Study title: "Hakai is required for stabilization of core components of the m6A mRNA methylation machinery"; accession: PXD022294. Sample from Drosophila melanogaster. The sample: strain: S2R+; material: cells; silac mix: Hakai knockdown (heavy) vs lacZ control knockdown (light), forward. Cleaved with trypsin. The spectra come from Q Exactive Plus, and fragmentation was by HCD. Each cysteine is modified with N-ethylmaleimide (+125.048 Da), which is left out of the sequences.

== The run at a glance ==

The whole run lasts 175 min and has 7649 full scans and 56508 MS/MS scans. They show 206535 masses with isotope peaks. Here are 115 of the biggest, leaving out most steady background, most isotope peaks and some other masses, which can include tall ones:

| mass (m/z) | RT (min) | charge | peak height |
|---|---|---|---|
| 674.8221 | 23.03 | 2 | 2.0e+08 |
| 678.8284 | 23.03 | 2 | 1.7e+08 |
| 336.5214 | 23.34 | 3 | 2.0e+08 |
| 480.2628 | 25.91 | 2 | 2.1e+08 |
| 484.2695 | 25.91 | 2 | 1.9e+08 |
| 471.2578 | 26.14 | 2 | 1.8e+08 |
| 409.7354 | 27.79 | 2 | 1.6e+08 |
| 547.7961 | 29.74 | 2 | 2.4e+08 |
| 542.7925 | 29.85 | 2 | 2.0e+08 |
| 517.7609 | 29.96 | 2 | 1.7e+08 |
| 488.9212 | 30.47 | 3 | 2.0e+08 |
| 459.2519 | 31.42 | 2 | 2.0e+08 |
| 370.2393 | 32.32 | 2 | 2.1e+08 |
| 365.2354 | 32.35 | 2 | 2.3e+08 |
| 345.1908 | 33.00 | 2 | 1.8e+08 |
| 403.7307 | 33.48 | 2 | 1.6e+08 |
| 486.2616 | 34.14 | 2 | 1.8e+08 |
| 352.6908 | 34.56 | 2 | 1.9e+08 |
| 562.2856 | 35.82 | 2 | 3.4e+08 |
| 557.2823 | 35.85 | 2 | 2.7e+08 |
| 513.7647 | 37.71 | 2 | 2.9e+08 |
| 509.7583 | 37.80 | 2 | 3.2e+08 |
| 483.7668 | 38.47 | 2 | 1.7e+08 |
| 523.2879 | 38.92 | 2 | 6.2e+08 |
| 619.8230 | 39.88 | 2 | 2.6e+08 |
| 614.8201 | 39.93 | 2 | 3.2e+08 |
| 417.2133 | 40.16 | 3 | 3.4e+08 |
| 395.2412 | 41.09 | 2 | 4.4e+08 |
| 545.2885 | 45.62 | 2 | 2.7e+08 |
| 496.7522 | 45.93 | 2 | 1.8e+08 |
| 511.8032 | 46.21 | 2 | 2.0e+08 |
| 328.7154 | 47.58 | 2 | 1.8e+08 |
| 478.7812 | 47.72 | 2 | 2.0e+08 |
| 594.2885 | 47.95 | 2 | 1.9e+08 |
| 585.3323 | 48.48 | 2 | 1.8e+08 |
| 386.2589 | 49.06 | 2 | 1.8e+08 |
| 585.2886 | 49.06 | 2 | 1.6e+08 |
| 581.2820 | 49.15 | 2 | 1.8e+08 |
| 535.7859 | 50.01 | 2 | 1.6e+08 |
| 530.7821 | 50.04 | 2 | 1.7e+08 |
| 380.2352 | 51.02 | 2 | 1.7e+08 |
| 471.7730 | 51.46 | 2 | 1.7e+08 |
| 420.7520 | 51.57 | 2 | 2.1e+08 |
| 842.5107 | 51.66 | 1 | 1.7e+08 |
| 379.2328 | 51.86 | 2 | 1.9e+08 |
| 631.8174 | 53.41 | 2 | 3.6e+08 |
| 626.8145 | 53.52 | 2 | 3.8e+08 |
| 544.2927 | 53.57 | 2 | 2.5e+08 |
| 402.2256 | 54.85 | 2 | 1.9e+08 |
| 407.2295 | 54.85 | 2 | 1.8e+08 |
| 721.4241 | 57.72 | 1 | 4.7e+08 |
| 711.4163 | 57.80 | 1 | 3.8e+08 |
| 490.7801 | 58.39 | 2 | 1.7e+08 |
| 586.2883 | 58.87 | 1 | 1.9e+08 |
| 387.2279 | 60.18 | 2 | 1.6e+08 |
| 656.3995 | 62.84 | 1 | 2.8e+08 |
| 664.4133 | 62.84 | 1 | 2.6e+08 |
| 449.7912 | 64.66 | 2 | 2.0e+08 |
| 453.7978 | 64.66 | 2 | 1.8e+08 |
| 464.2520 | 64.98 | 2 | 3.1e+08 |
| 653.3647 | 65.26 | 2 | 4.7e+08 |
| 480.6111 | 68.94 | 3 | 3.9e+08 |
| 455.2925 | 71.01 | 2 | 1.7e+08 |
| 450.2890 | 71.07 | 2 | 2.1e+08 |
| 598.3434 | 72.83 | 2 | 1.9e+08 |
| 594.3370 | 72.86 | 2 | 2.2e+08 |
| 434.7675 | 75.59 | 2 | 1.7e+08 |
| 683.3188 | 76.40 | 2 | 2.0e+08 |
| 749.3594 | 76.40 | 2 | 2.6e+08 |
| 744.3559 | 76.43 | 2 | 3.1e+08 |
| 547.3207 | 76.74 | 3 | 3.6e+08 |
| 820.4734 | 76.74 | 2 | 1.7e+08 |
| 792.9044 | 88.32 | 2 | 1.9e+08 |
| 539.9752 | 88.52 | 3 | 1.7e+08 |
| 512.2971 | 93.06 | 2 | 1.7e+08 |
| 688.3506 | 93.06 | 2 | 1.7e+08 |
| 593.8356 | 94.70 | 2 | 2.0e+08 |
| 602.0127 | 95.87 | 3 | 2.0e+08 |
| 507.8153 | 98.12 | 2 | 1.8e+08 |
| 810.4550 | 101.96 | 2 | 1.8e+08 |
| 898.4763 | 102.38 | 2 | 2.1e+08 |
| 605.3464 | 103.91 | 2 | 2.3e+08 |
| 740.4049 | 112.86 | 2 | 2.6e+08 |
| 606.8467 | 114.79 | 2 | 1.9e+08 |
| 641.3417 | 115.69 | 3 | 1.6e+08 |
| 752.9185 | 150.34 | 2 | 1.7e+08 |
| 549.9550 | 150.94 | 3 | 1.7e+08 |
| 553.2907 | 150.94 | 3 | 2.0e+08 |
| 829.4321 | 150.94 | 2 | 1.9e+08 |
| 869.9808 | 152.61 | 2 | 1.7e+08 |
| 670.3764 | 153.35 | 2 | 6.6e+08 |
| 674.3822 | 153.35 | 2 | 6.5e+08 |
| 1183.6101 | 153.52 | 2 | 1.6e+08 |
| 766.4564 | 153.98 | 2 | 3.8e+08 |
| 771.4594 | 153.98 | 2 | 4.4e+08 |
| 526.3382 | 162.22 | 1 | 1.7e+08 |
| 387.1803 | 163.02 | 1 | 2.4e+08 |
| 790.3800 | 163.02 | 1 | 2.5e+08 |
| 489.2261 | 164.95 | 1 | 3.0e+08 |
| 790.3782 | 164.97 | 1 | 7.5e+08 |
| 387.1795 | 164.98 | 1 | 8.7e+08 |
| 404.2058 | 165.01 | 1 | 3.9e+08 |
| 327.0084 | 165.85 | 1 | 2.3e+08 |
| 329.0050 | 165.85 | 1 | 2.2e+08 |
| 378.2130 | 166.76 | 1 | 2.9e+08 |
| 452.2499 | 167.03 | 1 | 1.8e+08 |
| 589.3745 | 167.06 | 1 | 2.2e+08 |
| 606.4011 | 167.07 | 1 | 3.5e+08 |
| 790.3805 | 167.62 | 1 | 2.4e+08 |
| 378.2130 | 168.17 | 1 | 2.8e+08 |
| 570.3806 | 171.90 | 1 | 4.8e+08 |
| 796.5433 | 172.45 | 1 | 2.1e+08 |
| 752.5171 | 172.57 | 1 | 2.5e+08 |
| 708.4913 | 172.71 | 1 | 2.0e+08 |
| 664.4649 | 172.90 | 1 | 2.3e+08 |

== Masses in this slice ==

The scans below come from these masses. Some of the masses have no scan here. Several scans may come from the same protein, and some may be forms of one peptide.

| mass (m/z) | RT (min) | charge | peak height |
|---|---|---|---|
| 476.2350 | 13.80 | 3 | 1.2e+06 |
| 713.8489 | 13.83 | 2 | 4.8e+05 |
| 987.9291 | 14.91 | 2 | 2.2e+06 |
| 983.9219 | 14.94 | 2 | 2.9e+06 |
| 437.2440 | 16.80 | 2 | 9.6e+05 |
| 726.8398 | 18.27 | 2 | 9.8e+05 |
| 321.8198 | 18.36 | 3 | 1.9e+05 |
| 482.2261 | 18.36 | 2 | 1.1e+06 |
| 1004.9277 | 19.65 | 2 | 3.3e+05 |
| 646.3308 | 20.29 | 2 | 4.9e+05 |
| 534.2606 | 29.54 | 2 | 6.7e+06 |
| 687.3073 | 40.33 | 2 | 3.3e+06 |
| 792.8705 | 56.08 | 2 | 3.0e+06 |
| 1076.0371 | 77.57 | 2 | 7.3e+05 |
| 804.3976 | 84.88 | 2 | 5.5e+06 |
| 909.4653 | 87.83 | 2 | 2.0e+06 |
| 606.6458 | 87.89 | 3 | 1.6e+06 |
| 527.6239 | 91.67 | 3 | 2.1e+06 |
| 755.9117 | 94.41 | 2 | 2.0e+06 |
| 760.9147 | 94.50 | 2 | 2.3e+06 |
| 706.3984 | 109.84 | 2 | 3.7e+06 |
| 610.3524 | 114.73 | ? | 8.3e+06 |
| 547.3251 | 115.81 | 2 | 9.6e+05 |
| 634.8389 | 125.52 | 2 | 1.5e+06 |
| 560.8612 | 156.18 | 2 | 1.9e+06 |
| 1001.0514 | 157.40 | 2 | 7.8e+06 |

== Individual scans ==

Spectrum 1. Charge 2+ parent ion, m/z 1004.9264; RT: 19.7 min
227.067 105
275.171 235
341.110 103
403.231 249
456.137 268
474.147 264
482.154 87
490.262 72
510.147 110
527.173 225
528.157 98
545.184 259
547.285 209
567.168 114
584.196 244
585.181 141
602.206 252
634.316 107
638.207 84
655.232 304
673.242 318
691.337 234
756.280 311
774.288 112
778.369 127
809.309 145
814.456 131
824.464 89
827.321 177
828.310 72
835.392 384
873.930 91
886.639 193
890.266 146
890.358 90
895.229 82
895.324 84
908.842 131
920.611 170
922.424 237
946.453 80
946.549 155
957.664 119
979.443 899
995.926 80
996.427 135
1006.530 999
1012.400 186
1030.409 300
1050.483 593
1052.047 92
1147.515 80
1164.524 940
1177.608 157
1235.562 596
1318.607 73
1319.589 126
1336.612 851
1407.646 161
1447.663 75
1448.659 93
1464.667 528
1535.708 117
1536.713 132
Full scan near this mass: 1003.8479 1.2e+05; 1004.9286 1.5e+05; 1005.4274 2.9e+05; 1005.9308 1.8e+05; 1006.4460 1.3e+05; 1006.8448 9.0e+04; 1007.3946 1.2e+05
Likeliest peptide: no reliable match

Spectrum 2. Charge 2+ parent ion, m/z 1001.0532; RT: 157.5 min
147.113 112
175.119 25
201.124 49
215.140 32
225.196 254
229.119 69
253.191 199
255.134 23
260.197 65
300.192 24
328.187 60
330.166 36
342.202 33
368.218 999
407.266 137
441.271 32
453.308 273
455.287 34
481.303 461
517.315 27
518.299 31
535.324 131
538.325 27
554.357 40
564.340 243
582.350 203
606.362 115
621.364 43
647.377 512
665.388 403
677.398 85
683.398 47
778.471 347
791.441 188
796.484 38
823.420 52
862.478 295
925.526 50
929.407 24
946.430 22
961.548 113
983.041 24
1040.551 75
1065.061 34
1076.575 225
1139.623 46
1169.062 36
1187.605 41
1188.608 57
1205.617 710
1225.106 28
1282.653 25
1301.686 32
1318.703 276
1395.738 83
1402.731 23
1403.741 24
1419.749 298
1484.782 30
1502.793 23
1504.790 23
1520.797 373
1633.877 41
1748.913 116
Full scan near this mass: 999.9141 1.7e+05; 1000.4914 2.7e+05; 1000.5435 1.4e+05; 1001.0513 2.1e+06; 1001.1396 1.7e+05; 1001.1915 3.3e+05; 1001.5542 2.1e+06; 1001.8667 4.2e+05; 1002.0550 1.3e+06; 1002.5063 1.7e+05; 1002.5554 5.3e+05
Likeliest peptide: unidentified

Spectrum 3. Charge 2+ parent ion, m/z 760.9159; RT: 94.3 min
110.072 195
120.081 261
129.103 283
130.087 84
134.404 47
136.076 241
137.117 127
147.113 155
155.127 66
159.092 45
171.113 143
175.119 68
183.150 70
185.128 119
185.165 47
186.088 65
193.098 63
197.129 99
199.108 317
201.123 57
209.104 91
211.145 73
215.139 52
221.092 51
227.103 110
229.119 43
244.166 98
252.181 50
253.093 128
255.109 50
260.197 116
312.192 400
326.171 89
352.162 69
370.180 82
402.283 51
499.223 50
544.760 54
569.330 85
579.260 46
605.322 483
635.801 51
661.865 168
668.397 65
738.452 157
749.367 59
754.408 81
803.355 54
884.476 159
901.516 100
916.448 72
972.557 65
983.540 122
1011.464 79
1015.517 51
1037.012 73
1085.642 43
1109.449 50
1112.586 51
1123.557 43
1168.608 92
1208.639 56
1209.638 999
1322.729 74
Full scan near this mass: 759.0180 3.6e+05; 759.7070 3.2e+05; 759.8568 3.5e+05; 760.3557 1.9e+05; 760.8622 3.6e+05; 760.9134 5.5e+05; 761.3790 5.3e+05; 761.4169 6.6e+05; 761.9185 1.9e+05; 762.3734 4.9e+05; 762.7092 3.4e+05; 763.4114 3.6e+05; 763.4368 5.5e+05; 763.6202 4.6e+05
Likeliest peptide: TPIPEVSEVSSPIR[Label:13C(6)15N(4)] (99%)
Labelled peaks:
1209.638  y11+
605.322  y11++
312.192  b3+
199.108  b2+
661.865  y12++
884.476  y8+
171.113  a2+
983.540  y9+
185.128  y1+
227.103  internal PE
326.171  internal PEV
569.330  y5+
1322.729  y12+
211.145  internal PI
183.150  internal PI-CO
668.397  y6+
201.123  internal EV-CO
1112.586  y10+
229.119  internal EV

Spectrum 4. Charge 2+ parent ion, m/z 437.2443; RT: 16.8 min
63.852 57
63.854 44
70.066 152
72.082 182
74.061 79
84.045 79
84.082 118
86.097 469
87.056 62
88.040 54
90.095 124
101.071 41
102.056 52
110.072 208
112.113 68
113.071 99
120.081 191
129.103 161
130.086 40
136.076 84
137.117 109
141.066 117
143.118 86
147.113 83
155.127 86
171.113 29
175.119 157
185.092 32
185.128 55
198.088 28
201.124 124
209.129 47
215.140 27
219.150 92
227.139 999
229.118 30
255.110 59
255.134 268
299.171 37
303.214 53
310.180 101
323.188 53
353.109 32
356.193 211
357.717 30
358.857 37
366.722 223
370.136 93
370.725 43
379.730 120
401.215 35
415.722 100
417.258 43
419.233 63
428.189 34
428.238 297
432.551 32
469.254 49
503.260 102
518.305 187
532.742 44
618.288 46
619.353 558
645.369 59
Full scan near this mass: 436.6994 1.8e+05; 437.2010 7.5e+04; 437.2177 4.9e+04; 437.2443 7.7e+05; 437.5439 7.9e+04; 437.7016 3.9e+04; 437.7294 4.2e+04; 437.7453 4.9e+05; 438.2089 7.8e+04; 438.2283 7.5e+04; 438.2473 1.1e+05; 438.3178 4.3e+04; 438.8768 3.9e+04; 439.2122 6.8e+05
Likeliest peptide: no reliable match

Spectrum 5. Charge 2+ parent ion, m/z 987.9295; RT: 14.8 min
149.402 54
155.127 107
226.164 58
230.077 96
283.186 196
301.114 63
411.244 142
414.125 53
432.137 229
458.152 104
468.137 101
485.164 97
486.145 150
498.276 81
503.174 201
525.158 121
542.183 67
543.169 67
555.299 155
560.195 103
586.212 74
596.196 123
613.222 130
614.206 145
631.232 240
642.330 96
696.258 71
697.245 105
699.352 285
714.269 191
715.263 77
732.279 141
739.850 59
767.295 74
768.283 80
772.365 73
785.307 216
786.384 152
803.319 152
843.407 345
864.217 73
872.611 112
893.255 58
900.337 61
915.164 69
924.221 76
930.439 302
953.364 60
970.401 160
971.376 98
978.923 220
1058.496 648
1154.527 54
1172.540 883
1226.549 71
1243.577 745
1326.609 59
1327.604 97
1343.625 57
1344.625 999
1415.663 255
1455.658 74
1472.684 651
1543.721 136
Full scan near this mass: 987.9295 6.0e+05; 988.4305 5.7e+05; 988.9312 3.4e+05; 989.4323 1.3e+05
Likeliest peptide: SDNDAGATANAGSGSGSGSGAGAK[Label:13C(6)15N(2)] (99%)
Labelled peaks:
1344.625  y17+
1172.540  y15+
1243.577  y16+
1472.684  y19+
1058.496  y14+
843.407  y11+
930.439  y12+
699.352  y9+
1415.663  y18+
631.232  b7+
432.137  b4+
978.923  p-H2O++
785.307  b9-H2O+
503.174  b5+
283.186  y3+
714.269  b8-H2O+
555.299  y7+
786.384  y10+
803.319  b9+
486.145  b5-NH3+
614.206  b7-NH3+
411.244  y5+
732.279  b8+
1543.721  y20+
613.222  b7-H2O+
155.127  y1+
560.195  b6+
971.376  b11-NH3+
485.164  b5-H2O+
1327.604  y17-NH3+
230.077  internal DN
642.330  y8+
498.276  y6+
1455.658  y19-NH3+
772.365  y20++
1226.549  y16-NH3+
542.183  b6-H2O+
543.169  b6-NH3+
301.114  internal NDA
900.337  b10-NH3+
1326.609  y17-H2O+
226.164  y2+
1154.527  y15-H2O+
414.125  b4-H2O+

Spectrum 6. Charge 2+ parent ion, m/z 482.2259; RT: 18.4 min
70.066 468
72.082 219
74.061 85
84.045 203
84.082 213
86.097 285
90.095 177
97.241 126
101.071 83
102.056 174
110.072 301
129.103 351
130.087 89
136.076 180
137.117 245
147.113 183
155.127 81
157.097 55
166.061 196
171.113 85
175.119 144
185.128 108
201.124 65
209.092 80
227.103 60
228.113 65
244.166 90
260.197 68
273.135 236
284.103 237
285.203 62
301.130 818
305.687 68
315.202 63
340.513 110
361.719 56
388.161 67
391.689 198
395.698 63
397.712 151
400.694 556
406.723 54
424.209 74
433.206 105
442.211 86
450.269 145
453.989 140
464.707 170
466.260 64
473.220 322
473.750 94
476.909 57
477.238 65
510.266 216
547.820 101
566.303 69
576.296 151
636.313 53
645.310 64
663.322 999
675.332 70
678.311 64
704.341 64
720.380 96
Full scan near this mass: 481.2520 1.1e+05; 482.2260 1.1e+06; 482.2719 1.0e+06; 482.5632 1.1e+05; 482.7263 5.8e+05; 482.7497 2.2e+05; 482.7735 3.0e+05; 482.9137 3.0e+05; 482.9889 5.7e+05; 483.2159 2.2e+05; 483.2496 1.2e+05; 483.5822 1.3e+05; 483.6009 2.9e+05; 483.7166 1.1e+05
Likeliest peptide: YHSSWQR (95%)
Labelled peaks:
663.322  y5+
301.130  b2+
400.694  y6++
473.220  p-H2O++
110.072  imm(H)
273.135  a2+
84.045  imm(Q-NH3)
391.689  y6-H2O++
136.076  imm(Y)
175.119  y1+
101.071  imm(Q)
388.161  b3+
645.310  y5-H2O+

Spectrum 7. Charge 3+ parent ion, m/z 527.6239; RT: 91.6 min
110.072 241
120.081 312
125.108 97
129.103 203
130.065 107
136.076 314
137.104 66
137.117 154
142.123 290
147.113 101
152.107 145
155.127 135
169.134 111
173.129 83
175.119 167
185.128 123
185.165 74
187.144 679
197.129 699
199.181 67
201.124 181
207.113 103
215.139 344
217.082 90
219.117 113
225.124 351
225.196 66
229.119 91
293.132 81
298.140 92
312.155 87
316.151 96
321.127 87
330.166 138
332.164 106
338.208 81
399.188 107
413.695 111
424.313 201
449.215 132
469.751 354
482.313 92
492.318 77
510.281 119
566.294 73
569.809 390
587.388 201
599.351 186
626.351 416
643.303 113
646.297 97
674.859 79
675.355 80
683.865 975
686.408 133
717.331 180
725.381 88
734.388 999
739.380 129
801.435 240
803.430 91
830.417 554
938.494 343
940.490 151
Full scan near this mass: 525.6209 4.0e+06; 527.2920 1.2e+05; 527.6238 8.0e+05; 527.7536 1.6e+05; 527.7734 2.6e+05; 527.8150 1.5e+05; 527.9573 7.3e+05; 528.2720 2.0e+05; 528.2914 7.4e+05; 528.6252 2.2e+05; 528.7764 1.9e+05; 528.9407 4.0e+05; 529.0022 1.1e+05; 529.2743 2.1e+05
Likeliest peptide: no reliable match

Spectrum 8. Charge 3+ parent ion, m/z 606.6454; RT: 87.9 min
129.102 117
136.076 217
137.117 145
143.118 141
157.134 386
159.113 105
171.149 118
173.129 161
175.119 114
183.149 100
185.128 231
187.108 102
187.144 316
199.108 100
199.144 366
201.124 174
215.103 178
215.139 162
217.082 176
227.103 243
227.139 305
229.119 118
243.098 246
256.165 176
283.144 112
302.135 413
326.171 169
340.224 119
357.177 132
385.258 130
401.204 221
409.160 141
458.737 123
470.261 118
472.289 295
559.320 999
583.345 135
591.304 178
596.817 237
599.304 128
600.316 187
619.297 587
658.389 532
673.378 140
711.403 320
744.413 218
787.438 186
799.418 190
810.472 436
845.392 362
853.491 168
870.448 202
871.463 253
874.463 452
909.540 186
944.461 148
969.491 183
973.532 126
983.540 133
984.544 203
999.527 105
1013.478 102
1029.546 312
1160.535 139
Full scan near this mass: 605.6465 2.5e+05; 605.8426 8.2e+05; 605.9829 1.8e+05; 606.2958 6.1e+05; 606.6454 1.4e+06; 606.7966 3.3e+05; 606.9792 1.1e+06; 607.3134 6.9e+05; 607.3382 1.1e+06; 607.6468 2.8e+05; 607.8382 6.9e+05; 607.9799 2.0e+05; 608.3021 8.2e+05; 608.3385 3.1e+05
Likeliest peptide: ART[Phospho]PIPEVSEVSSPIR (95%)
Labelled peaks:
559.320  y5+
619.297  b5+
658.389  y6+
874.463  y8+
845.392  b7+
472.289  y4+
600.316  y11++
787.438  y7+
591.304  a5+
326.171  internal PEV
944.461  b8+
409.160  b3+
1160.535  b10+
385.258  y3+
973.532  y9+
175.119  y1+
1013.478  b9-H2O+

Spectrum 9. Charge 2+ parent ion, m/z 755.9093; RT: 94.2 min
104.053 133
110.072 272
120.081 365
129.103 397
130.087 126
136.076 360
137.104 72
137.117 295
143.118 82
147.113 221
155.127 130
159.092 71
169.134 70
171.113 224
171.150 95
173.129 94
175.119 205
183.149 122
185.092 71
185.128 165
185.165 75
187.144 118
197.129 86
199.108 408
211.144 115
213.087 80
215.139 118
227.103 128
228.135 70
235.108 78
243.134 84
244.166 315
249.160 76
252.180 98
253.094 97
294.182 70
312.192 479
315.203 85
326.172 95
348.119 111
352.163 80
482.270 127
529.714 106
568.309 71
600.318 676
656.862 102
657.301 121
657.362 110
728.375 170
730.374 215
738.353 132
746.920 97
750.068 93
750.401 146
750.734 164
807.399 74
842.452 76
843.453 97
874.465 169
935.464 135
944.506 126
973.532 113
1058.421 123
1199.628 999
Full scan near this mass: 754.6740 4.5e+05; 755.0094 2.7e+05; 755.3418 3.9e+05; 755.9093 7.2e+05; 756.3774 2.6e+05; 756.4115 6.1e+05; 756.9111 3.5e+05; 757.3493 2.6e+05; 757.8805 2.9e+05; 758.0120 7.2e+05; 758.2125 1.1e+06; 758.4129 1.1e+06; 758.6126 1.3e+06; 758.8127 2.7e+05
Against scan 3, the neutral mass is about 10.01 Da lighter. Shared peaks include that scan's b2+ and b3+. Moved by the same mass, divided by the ion's charge: scan 3's y1+ to 175.119, y8+ to 874.465, y9+ to 973.532, y11+ to 1199.628, y11++ to 600.318.
Likeliest peptide: TPIPEVSEVSSPIR (90%)
Labelled peaks:
1199.628  y11+
600.318  y11++
312.192  b3+
199.108  b2+
171.113  a2+
175.119  y1+
874.465  y8+
973.532  y9+
657.362  y12++ iso1
656.862  y12++
326.172  internal PEV
294.182  b3-H2O+

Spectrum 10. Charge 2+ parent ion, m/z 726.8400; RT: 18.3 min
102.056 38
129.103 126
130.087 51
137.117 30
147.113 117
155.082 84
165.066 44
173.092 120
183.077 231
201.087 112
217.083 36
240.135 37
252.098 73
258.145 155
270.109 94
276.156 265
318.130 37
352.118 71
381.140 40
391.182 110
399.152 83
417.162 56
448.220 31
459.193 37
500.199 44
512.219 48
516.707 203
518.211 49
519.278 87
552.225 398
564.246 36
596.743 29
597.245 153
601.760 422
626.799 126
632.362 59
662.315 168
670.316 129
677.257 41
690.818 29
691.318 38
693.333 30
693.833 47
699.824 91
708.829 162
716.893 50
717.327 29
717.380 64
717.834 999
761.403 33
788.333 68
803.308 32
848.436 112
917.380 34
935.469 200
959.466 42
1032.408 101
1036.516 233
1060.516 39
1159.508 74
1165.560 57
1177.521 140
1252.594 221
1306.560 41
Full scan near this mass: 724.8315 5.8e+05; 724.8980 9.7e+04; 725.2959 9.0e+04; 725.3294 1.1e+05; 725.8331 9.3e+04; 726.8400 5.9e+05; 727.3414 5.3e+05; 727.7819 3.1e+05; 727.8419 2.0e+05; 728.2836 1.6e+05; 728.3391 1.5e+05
Likeliest peptide: [Acetyl]-ASSETSSEIKDEK (80%); or another sequence or form (20%)
Labelled peaks:
717.834  p-H2O++
276.156  y2+
1036.516  y9+
183.077  b2-H2O+
1252.594  y11+
935.469  y8+
258.145  y2-H2O+
1177.521  b11+
670.316  y12++
129.103  y1-H2O+
626.799  y11++
173.092  a2+
147.113  y1+
201.087  b2+
848.436  y7+
391.182  y3+
270.109  b3-H2O+
519.278  y4+
399.152  b4-H2O+
1159.508  b11-H2O+
632.362  y5+
1165.560  y10+
417.162  b4+
130.087  y1-NH3+
518.211  b5+
500.199  b5-H2O+
1306.560  b12+
102.056  imm(E)
318.130  internal SET
217.083  internal SE
761.403  y6+
803.308  b8-H2O+

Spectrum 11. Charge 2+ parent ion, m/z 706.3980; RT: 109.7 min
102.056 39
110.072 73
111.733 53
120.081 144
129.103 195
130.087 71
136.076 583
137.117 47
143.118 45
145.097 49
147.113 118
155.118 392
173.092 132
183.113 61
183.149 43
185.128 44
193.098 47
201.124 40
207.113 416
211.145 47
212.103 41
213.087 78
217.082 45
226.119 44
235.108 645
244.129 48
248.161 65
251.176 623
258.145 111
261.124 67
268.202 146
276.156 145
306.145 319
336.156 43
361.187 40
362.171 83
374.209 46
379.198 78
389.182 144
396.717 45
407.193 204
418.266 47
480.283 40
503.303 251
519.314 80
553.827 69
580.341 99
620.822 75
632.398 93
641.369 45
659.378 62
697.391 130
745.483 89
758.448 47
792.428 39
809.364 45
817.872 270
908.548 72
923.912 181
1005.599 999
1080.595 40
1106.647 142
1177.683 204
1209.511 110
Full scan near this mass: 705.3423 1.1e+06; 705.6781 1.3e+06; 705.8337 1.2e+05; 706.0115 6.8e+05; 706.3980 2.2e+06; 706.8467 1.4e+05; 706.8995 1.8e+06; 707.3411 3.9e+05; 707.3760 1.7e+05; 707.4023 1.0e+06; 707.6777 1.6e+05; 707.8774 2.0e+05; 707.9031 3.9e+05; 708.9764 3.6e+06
Likeliest peptide: YAATPYLLTAVTK (99%)
Labelled peaks:
1005.599  y9+
235.108  b2+
136.076  imm(Y)
207.113  a2+
306.145  b3+
503.303  y9++
1177.683  y11+
407.193  b4+
129.103  y1-H2O+
389.182  b4-H2O+
1106.647  y10+
173.092  internal AT
697.391  p-H2O++
147.113  y1+
580.341  y11-H2O++
632.398  y6+
745.483  y7+
362.171  internal TPY
519.314  y5+
379.198  a4+
908.548  y8+
130.087  y1-NH3+
553.827  y10++
261.124  internal PY
248.161  y2+
659.378  internal PYLLTA
183.113  internal VT-H2O
145.097  internal AT-CO
244.129  internal AAT
418.266  y4+
374.209  internal PYL
226.119  internal AAT-H2O
201.124  internal VT

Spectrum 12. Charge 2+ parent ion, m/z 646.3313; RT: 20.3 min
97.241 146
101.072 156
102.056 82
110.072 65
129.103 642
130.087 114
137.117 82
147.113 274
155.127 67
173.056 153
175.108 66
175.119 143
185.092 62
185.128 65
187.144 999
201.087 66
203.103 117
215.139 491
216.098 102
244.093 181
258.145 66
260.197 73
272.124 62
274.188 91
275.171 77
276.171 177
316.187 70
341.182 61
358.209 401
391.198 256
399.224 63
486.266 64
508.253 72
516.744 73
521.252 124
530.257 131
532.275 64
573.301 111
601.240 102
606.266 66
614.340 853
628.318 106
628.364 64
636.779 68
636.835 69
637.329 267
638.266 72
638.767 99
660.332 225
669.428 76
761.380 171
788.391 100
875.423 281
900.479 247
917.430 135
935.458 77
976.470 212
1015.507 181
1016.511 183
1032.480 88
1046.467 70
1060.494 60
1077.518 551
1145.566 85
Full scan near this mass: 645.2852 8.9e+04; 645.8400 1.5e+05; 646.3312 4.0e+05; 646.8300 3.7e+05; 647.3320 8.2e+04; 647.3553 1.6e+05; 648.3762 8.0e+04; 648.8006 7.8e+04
Likeliest peptide: TLTTNTSSGAPNK (99%)
Labelled peaks:
187.144  a2+
129.103  y1-H2O+
1077.518  y11+
215.139  b2+
358.209  y3+
875.423  y9+
147.113  y1+
637.329  p-H2O++
660.332  y7+
976.470  y10+
761.380  y8+
917.430  b10-NH3+
530.257  y11-H2O++
203.103  internal TT
130.087  y1-NH3+
573.301  y6+
216.098  internal TN
316.187  b3+
175.108  internal TT-CO
486.266  y5+
399.224  b4-H2O+
185.092  internal TT-H2O
341.182  y3-NH3+
1060.494  y11-NH3+

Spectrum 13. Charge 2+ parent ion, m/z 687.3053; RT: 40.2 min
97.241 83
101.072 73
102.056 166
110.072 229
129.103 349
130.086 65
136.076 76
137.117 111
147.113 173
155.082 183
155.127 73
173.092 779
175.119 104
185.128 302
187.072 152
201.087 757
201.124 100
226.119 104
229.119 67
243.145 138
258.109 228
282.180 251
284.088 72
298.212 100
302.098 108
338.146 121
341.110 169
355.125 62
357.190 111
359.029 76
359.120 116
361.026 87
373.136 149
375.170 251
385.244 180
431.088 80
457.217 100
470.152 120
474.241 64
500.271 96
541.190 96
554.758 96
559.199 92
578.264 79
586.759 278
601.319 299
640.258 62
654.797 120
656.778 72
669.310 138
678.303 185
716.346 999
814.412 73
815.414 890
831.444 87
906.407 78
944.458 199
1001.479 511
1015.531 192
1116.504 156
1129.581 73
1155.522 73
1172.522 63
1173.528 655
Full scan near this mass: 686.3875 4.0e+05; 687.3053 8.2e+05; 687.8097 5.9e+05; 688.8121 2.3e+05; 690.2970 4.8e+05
Likeliest peptide: AEGDGEVDTDSIR[Label:13C(6)15N(4)] (99%)
Labelled peaks:
716.346  y6+
815.414  y7+
173.092  a2+
201.087  b2+
1173.528  y11+
1001.479  y9+
185.128  y1+
601.319  y5+
258.109  b3+
944.458  y8+
678.303  p-H2O++
385.244  y3+
102.056  imm(E)
1116.504  y10+
187.072  internal EG
373.136  b4+
359.120  internal EGDG
302.098  internal EGD
201.124  internal SI
298.212  y2+
541.190  b6-H2O+
500.271  y4+
559.199  b6+
578.264  y11-H2O++
1155.522  y11-H2O+
284.088  internal EGD-H2O
229.119  internal EV
355.125  b4-H2O+
640.258  b7-H2O+

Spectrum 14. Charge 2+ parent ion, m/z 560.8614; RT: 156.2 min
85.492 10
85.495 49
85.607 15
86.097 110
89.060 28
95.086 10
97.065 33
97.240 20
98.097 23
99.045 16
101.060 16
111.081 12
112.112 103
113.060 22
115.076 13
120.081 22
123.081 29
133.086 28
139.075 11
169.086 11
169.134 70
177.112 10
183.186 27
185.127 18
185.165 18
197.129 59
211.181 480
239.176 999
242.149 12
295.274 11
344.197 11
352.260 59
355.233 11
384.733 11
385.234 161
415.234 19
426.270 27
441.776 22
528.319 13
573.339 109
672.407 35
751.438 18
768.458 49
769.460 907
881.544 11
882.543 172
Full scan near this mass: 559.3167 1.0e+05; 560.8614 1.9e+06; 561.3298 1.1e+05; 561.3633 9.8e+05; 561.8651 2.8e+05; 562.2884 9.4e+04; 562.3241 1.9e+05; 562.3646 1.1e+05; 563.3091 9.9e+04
Likeliest peptide: unassigned

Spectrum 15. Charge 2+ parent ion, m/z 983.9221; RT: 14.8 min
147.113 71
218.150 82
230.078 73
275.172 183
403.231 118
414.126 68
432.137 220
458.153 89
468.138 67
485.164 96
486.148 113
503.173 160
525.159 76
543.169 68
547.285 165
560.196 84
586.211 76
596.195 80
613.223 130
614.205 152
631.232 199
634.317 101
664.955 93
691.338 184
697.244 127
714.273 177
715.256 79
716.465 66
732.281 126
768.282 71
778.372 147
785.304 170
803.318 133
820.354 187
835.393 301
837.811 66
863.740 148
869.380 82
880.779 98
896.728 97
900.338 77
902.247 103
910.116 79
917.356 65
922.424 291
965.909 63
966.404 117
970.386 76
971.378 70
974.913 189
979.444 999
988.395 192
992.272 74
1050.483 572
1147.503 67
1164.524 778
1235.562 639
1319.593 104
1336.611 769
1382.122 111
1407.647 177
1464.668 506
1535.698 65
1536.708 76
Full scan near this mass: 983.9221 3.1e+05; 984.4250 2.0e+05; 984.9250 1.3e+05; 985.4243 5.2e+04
Against scan 5, this peptide measures about 8.01 Da lighter. The peaks in common include that scan's b4+, b5+, b6+, b7+, b8+ and b9+. Shifted by that mass: that scan's y1+ to 147.113, y2+ to 218.150, y3+ to 275.172, y5+ to 403.231, y7+ to 547.285.
Likeliest peptide: SDNDAGATANAGSGSGSGSGAGAK (99%)
Labelled peaks:
979.444  y13+
1164.524  y15+
1336.611  y17+
1235.562  y16+
1050.483  y14+
1464.668  y19+
835.393  y11+
922.424  y12+
432.137  b4+
631.232  b7+
988.395  b11+
974.913  p-H2O++
691.338  y9+
275.172  y3+
714.273  b8-H2O+
1407.647  y18+
785.304  b9-H2O+
547.285  y7+
503.173  b5+
614.205  b7-NH3+
778.372  y10+
803.318  b9+
613.223  b7-H2O+
732.281  b8+
403.231  y5+
486.148  b5-NH3+
1319.593  y17-NH3+
634.317  y8+
485.164  b5-H2O+
560.196  b6+
218.150  y2+
715.256  b8-NH3+
900.338  b10-NH3+
1536.708  y20+ iso1
970.386  b11-H2O+
230.078  internal DN
147.113  y1+
971.378  b11-NH3+
543.169  b6-NH3+
414.126  b4-H2O+
1147.503  y15-NH3+
917.356  b10+
1535.698  y20+

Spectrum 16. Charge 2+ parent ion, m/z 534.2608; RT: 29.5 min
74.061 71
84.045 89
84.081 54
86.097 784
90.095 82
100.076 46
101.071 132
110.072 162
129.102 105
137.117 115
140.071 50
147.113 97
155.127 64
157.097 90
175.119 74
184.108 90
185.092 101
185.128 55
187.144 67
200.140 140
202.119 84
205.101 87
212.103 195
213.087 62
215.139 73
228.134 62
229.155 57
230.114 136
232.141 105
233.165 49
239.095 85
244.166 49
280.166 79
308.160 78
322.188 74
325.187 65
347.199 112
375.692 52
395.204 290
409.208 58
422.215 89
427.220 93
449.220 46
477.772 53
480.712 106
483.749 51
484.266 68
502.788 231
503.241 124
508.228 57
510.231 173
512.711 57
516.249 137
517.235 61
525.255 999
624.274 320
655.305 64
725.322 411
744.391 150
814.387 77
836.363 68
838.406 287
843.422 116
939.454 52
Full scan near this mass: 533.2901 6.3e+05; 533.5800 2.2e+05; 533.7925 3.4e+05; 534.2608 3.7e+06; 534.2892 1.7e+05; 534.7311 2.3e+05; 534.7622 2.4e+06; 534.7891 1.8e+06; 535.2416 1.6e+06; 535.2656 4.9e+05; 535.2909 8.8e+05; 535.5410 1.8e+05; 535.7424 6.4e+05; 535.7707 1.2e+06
Likeliest peptide: QTLTNDYGR (99%)
Labelled peaks:
525.255  p-H2O++
86.097  imm(L/I)
725.322  y6+
624.274  y5+
395.204  y3+
838.406  y7+
212.103  b2-H2O+
510.231  y4+
230.114  b2+
101.071  a1+
232.141  y2+
427.220  b4-NH3+
84.045  imm(Q-NH3)
202.119  a2+
175.119  y1+
215.139  internal TL
74.061  imm(T)
187.144  internal TL-CO
325.187  b3-H2O+
655.305  b6-H2O+
213.087  b2-NH3+
939.454  y8+

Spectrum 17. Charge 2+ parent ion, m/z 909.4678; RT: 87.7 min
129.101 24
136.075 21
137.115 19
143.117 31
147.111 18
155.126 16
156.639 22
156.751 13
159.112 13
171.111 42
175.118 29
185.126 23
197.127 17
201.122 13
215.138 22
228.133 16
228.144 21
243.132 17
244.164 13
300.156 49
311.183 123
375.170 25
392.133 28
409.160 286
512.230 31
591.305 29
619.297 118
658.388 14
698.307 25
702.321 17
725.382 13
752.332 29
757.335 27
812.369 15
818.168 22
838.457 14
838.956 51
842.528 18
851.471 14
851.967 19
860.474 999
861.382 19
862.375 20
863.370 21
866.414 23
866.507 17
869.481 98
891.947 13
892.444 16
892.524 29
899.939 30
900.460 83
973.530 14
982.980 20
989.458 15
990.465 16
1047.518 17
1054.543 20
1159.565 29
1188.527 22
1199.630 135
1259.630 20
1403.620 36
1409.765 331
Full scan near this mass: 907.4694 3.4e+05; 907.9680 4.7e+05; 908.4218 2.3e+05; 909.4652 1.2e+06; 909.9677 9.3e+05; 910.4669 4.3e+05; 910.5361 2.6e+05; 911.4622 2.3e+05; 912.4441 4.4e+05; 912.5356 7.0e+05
Likeliest peptide: ART[Phospho]PIPEVSEVSSPIR (35%); or another sequence or form (65%)
Labelled peaks:
860.474  p-H3PO4++
1409.765  y13+
409.160  b3+
1199.630  y11+
311.183  b3-H3PO4+
619.297  b5+
900.460  p-H2O++
591.305  a5+
175.118  y1+
392.133  b3-NH3+
228.144  b2+
973.530  y9+
658.388  y6+

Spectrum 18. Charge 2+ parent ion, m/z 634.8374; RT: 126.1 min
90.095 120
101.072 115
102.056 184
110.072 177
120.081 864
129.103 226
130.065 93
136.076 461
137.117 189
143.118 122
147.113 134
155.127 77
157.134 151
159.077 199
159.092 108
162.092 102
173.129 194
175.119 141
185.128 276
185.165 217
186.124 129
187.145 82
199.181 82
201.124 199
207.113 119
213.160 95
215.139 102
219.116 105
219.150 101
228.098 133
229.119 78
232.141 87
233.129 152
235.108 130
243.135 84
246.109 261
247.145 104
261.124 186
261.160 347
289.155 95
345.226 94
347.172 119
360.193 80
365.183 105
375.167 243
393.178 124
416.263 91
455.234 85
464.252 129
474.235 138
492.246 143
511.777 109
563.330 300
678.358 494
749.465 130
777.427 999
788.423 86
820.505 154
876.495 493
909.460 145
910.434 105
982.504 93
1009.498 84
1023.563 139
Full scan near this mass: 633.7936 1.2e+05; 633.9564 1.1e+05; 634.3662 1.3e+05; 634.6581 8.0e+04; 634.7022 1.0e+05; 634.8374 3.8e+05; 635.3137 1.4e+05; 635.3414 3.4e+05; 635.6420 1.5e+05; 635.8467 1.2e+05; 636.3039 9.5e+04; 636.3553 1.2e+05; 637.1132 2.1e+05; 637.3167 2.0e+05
Likeliest peptide: TGSFVVDFALGR (99%)
Labelled peaks:
777.427  y7+
120.081  imm(F)
678.358  y6+
876.495  y8+
563.330  y5+
185.128  internal AL
246.109  b3+
375.167  b4-H2O+
159.077  b2+
157.134  internal AL-CO
492.246  b5+
175.119  y1+
1023.563  y9+
474.235  b5-H2O+
228.098  b3-H2O+
235.108  internal SF
464.252  a5+
393.178  b4+
207.113  internal SF-CO
365.183  a4+
247.145  internal FV
219.150  internal FV-CO
345.226  y3+
416.263  y4+
232.141  y2+

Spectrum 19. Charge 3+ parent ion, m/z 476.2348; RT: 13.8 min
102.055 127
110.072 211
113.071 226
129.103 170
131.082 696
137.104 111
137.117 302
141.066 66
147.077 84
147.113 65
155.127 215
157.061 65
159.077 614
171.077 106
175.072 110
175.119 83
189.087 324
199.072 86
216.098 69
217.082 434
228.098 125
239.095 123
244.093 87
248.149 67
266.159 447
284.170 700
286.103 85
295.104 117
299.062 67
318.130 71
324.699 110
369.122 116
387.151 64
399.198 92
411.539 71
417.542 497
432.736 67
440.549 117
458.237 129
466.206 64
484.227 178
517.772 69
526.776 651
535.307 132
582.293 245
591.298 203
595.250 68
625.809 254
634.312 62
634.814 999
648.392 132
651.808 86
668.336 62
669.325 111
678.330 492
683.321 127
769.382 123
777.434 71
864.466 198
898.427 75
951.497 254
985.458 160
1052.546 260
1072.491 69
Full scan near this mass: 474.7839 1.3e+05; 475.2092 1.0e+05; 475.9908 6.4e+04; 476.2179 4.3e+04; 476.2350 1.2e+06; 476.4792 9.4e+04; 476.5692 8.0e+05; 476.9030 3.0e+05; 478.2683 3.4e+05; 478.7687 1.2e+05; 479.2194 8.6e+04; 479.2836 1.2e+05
Likeliest peptide: ASSETSSEIK[Label:13C(6)15N(2)]DEK[Label:13C(6)15N(2)] (99%)
Labelled peaks:
634.814  y11++
284.170  y2+
131.082  a2+
526.776  y9++
159.077  b2+
678.330  y12++
266.159  y2-H2O+
217.082  internal SE
189.087  internal TS
137.117  y1-H2O+
1052.546  y9+
951.497  y8+
625.809  y11-H2O++
582.293  y10-H2O++
155.127  y1+
591.298  y10++
864.466  y7+
535.307  y4+
648.392  y5+
102.055  imm(E)
228.098  b3-H2O+
669.325  y12-H2O++
324.699  y5++
175.072  internal SS
171.077  internal TS-H2O
399.198  y3+
199.072  internal SE-H2O
147.077  internal SS-CO
318.130  internal SET
777.434  y6+
517.772  y9-H2O++
432.736  y7++
141.066  b2-H2O+
157.061  internal SS-H2O

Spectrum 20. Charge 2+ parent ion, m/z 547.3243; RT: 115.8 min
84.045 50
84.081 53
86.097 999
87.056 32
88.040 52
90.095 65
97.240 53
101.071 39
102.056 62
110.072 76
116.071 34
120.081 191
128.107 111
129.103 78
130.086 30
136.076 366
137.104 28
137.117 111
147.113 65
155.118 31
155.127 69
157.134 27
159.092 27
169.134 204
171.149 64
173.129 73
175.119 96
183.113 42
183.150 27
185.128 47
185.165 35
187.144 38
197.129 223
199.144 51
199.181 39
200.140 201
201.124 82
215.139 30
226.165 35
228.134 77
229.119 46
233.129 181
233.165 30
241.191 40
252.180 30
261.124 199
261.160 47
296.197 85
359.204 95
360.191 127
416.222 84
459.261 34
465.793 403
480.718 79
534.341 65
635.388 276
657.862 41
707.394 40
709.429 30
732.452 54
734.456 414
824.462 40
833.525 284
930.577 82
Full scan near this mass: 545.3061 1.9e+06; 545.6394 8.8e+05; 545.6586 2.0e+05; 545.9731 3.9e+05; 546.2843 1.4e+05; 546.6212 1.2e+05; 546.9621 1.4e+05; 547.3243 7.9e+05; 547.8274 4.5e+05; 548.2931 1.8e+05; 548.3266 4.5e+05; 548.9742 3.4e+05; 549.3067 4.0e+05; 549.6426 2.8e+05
Likeliest peptide: YPVVTFVLR (99%)
Labelled peaks:
86.097  imm(L/I)
734.456  y6+
465.793  y8++
136.076  imm(Y)
833.525  y7+
635.388  y5+
197.129  internal PV
169.134  internal PV-CO
261.124  b2+
120.081  imm(F)
233.129  a2+
360.191  b3+
175.119  y1+
296.197  internal PVV
930.577  y8+
201.124  internal VT
173.129  internal VT-CO
534.341  y4+
171.149  internal VV-CO
199.144  internal VV
183.113  internal VT-H2O
459.261  b4+

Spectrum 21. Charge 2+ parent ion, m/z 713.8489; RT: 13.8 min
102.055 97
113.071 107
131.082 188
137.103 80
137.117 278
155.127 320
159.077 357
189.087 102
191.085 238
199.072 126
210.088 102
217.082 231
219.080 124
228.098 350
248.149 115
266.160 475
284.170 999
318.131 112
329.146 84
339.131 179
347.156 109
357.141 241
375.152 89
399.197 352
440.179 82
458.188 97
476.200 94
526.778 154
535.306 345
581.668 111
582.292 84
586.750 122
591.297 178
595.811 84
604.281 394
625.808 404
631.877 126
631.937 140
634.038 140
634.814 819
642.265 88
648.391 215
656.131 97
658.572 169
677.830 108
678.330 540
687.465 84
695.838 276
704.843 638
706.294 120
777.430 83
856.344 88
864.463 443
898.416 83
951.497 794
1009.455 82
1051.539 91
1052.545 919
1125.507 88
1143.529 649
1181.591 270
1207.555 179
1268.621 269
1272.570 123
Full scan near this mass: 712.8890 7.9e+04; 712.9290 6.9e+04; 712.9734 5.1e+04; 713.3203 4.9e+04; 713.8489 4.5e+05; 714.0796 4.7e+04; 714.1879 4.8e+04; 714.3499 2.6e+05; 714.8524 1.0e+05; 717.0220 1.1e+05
The same neutral mass as scan 19, at another charge and at about the same time. The peaks in common include that scan's y6+, y7+, y8+, y9+, y9++, y10++, y11++ and y12++.
Likeliest peptide: ASSETSSEIK[Label:13C(6)15N(2)]DEK[Label:13C(6)15N(2)] (99%)
Labelled peaks:
284.170  y2+
1052.545  y9+
634.814  y11++
951.497  y8+
1143.529  b11+
704.843  p-H2O++
678.330  y12++
266.160  y2-H2O+
864.463  y7+
625.808  y11-H2O++
159.077  b2+
399.197  y3+
228.098  b3-H2O+
535.306  y4+
155.127  y1+
137.117  y1-H2O+
1181.591  y10+
1268.621  y11+
357.141  b4-H2O+
217.082  internal SE
648.391  y5+
131.082  a2+
591.297  y10++
526.778  y9++
199.072  internal SE-H2O
1272.570  b12+
318.131  internal SET
347.156  a4+
189.087  internal TS
102.055  imm(E)
458.188  b5-H2O+
476.200  b5+
375.152  b4+
1125.507  b11-H2O+
582.292  y10-H2O++
777.430  y6+

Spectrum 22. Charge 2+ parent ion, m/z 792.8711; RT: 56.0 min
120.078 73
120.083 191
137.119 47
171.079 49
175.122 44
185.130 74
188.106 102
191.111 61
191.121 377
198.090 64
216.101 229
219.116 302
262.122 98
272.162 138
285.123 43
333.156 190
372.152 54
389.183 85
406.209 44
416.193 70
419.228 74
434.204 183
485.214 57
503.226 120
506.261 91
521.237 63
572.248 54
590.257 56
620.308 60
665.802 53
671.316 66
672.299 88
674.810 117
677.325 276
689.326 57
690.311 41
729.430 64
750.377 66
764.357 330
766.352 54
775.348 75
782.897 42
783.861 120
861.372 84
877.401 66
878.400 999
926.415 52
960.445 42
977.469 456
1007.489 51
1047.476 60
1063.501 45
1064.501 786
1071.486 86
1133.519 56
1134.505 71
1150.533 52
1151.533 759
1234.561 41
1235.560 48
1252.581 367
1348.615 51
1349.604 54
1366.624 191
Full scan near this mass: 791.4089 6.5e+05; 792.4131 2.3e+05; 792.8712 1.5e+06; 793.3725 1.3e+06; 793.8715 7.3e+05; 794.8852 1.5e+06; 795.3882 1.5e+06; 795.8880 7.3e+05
Likeliest peptide: AFNTSSVNSGNSFSR[Label:13C(6)15N(4)] (99%)
Labelled peaks:
878.400  y8+
1064.501  y10+
1151.533  y11+
977.469  y9+
191.121  a2+
1252.581  y12+
764.357  y7+
219.116  b2+
677.325  y6+
1366.624  y13+
120.083  imm(F)
333.156  b3+
434.204  b4+
272.162  y2+
503.226  b5-H2O+
783.861  p-H2O++
674.810  y13-H2O++
506.261  y4+
861.372  y8-NH3+
185.130  y1+
419.228  y3+
1134.505  y11-NH3+
416.193  b4-H2O+
521.237  b5+
620.308  y5+
1047.476  y10-NH3+
689.326  b7-H2O+
1133.519  y11-H2O+
590.257  b6-H2O+
1349.604  y13-NH3+
1348.615  y13-H2O+
1235.560  y12-NH3+
406.209  a4+
960.445  y9-NH3+
1234.561  y12-H2O+
690.311  b7-NH3+

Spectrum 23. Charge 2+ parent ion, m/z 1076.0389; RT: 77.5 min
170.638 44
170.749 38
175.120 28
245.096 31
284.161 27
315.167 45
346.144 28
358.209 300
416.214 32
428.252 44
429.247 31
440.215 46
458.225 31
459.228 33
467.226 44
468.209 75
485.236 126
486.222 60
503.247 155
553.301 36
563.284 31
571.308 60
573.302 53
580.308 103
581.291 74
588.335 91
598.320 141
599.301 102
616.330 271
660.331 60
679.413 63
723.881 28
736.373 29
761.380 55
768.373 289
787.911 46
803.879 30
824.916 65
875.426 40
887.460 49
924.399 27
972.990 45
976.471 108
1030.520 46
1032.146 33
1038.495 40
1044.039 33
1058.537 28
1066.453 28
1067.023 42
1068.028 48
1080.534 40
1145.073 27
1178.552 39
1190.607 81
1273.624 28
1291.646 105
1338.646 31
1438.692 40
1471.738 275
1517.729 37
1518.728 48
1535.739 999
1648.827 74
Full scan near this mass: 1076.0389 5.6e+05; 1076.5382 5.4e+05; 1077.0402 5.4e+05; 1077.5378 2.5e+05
Compared with scan 12, the neutral mass is about 859.42 Da heavier. The peaks in common include scan 12's y3+, y6+, y7+, y8+, y9+ and y10+.
Likeliest peptide: LSTSNLPM[Oxidation]TLTTNTSSGAPNK (99%)
Labelled peaks:
1535.739  y15+
358.209  y3+
768.373  y15++
1471.738  y15-CH4SO+
616.330  b6+
503.247  b5+
598.320  b6-H2O+
485.236  b5-H2O+
976.471  y10+
1291.646  y13+
599.301  b6-NH3+
588.335  a6+
1190.607  y12+
1648.827  y16+
824.916  y16++
486.222  b5-NH3+
660.331  y7+
761.380  y8+
573.302  y6+
1518.728  y15-NH3+
315.167  internal SNL
1067.023  p-H2O++
875.426  y9+
1438.692  y14+
1517.729  y15-H2O+
459.228  internal LPM[Oxidation]T
1044.039  p-CH4SO++
416.214  internal TSNL
429.247  y4+
245.096  internal PM[Oxidation]
736.373  y15-CH4SO++
346.144  internal PM[Oxidation]T
1273.624  y13-H2O+
284.161  b3-H2O+

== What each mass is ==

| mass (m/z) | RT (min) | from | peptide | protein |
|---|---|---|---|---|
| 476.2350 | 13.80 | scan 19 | ASSETSSEIK[Label:13C(6)15N(2)]DEK[Label:13C(6)15N(2)] | HDAC1 |
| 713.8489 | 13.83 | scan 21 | ASSETSSEIK[Label:13C(6)15N(2)]DEK[Label:13C(6)15N(2)] | HDAC1 |
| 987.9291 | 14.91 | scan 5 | SDNDAGATANAGSGSGSGSGAGAK[Label:13C(6)15N(2)] | HDAC1 |
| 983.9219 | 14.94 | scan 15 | SDNDAGATANAGSGSGSGSGAGAK | HDAC1 |
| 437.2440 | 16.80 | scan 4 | unknown | - |
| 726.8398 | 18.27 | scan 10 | [Acetyl]-ASSETSSEIKDEK (uncertain) | HDAC1, if the peptide is right |
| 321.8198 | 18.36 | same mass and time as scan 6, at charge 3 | YHSSWQR | LBR |
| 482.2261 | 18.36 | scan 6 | YHSSWQR | LBR |
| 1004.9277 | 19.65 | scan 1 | unknown | - |
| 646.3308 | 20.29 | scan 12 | TLTTNTSSGAPNK | LBR |
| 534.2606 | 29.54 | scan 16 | QTLTNDYGR | LBR |
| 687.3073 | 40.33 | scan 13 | AEGDGEVDTDSIR[Label:13C(6)15N(4)] | LBR |
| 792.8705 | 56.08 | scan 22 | AFNTSSVNSGNSFSR[Label:13C(6)15N(4)] | LBR |
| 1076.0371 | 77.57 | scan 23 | LSTSNLPM[Oxidation]TLTTNTSSGAPNK | LBR |
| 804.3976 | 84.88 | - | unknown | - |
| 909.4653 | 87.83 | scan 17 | ART[Phospho]PIPEVSEVSSPIR (only a guess) | LBR, if the peptide is right |
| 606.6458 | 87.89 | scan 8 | ART[Phospho]PIPEVSEVSSPIR | LBR |
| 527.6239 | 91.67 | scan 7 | unknown | - |
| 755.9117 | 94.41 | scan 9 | TPIPEVSEVSSPIR | LBR |
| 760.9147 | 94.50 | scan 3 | TPIPEVSEVSSPIR[Label:13C(6)15N(4)] | LBR |
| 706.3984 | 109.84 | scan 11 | YAATPYLLTAVTK | LBR |
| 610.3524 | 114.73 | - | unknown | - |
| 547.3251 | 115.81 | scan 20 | YPVVTFVLR | LBR |
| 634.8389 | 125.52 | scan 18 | TGSFVVDFALGR | LBR |
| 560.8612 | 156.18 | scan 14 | unknown | - |
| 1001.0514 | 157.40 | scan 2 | unknown | - |

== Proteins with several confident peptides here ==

- Scans 3, 6, 8, 9, 11, 12, 13, 16, 18, 20, 22 and 23: 11 peptides of Lamin-B receptor (LBR, Q8MLV1). These scans cover residues 133-184, 201-213, 416-424, 458-478, 585-597 and 721-727 of its 741 residues. Scan 17 may belong here too.
- Scans 5, 15, 19 and 21: 2 peptides of Histone deacetylase HDAC1 (HDAC1, Q94517). These scans cover residues 453-465 and 491-514 of its 521 residues. Scan 10 may belong here too.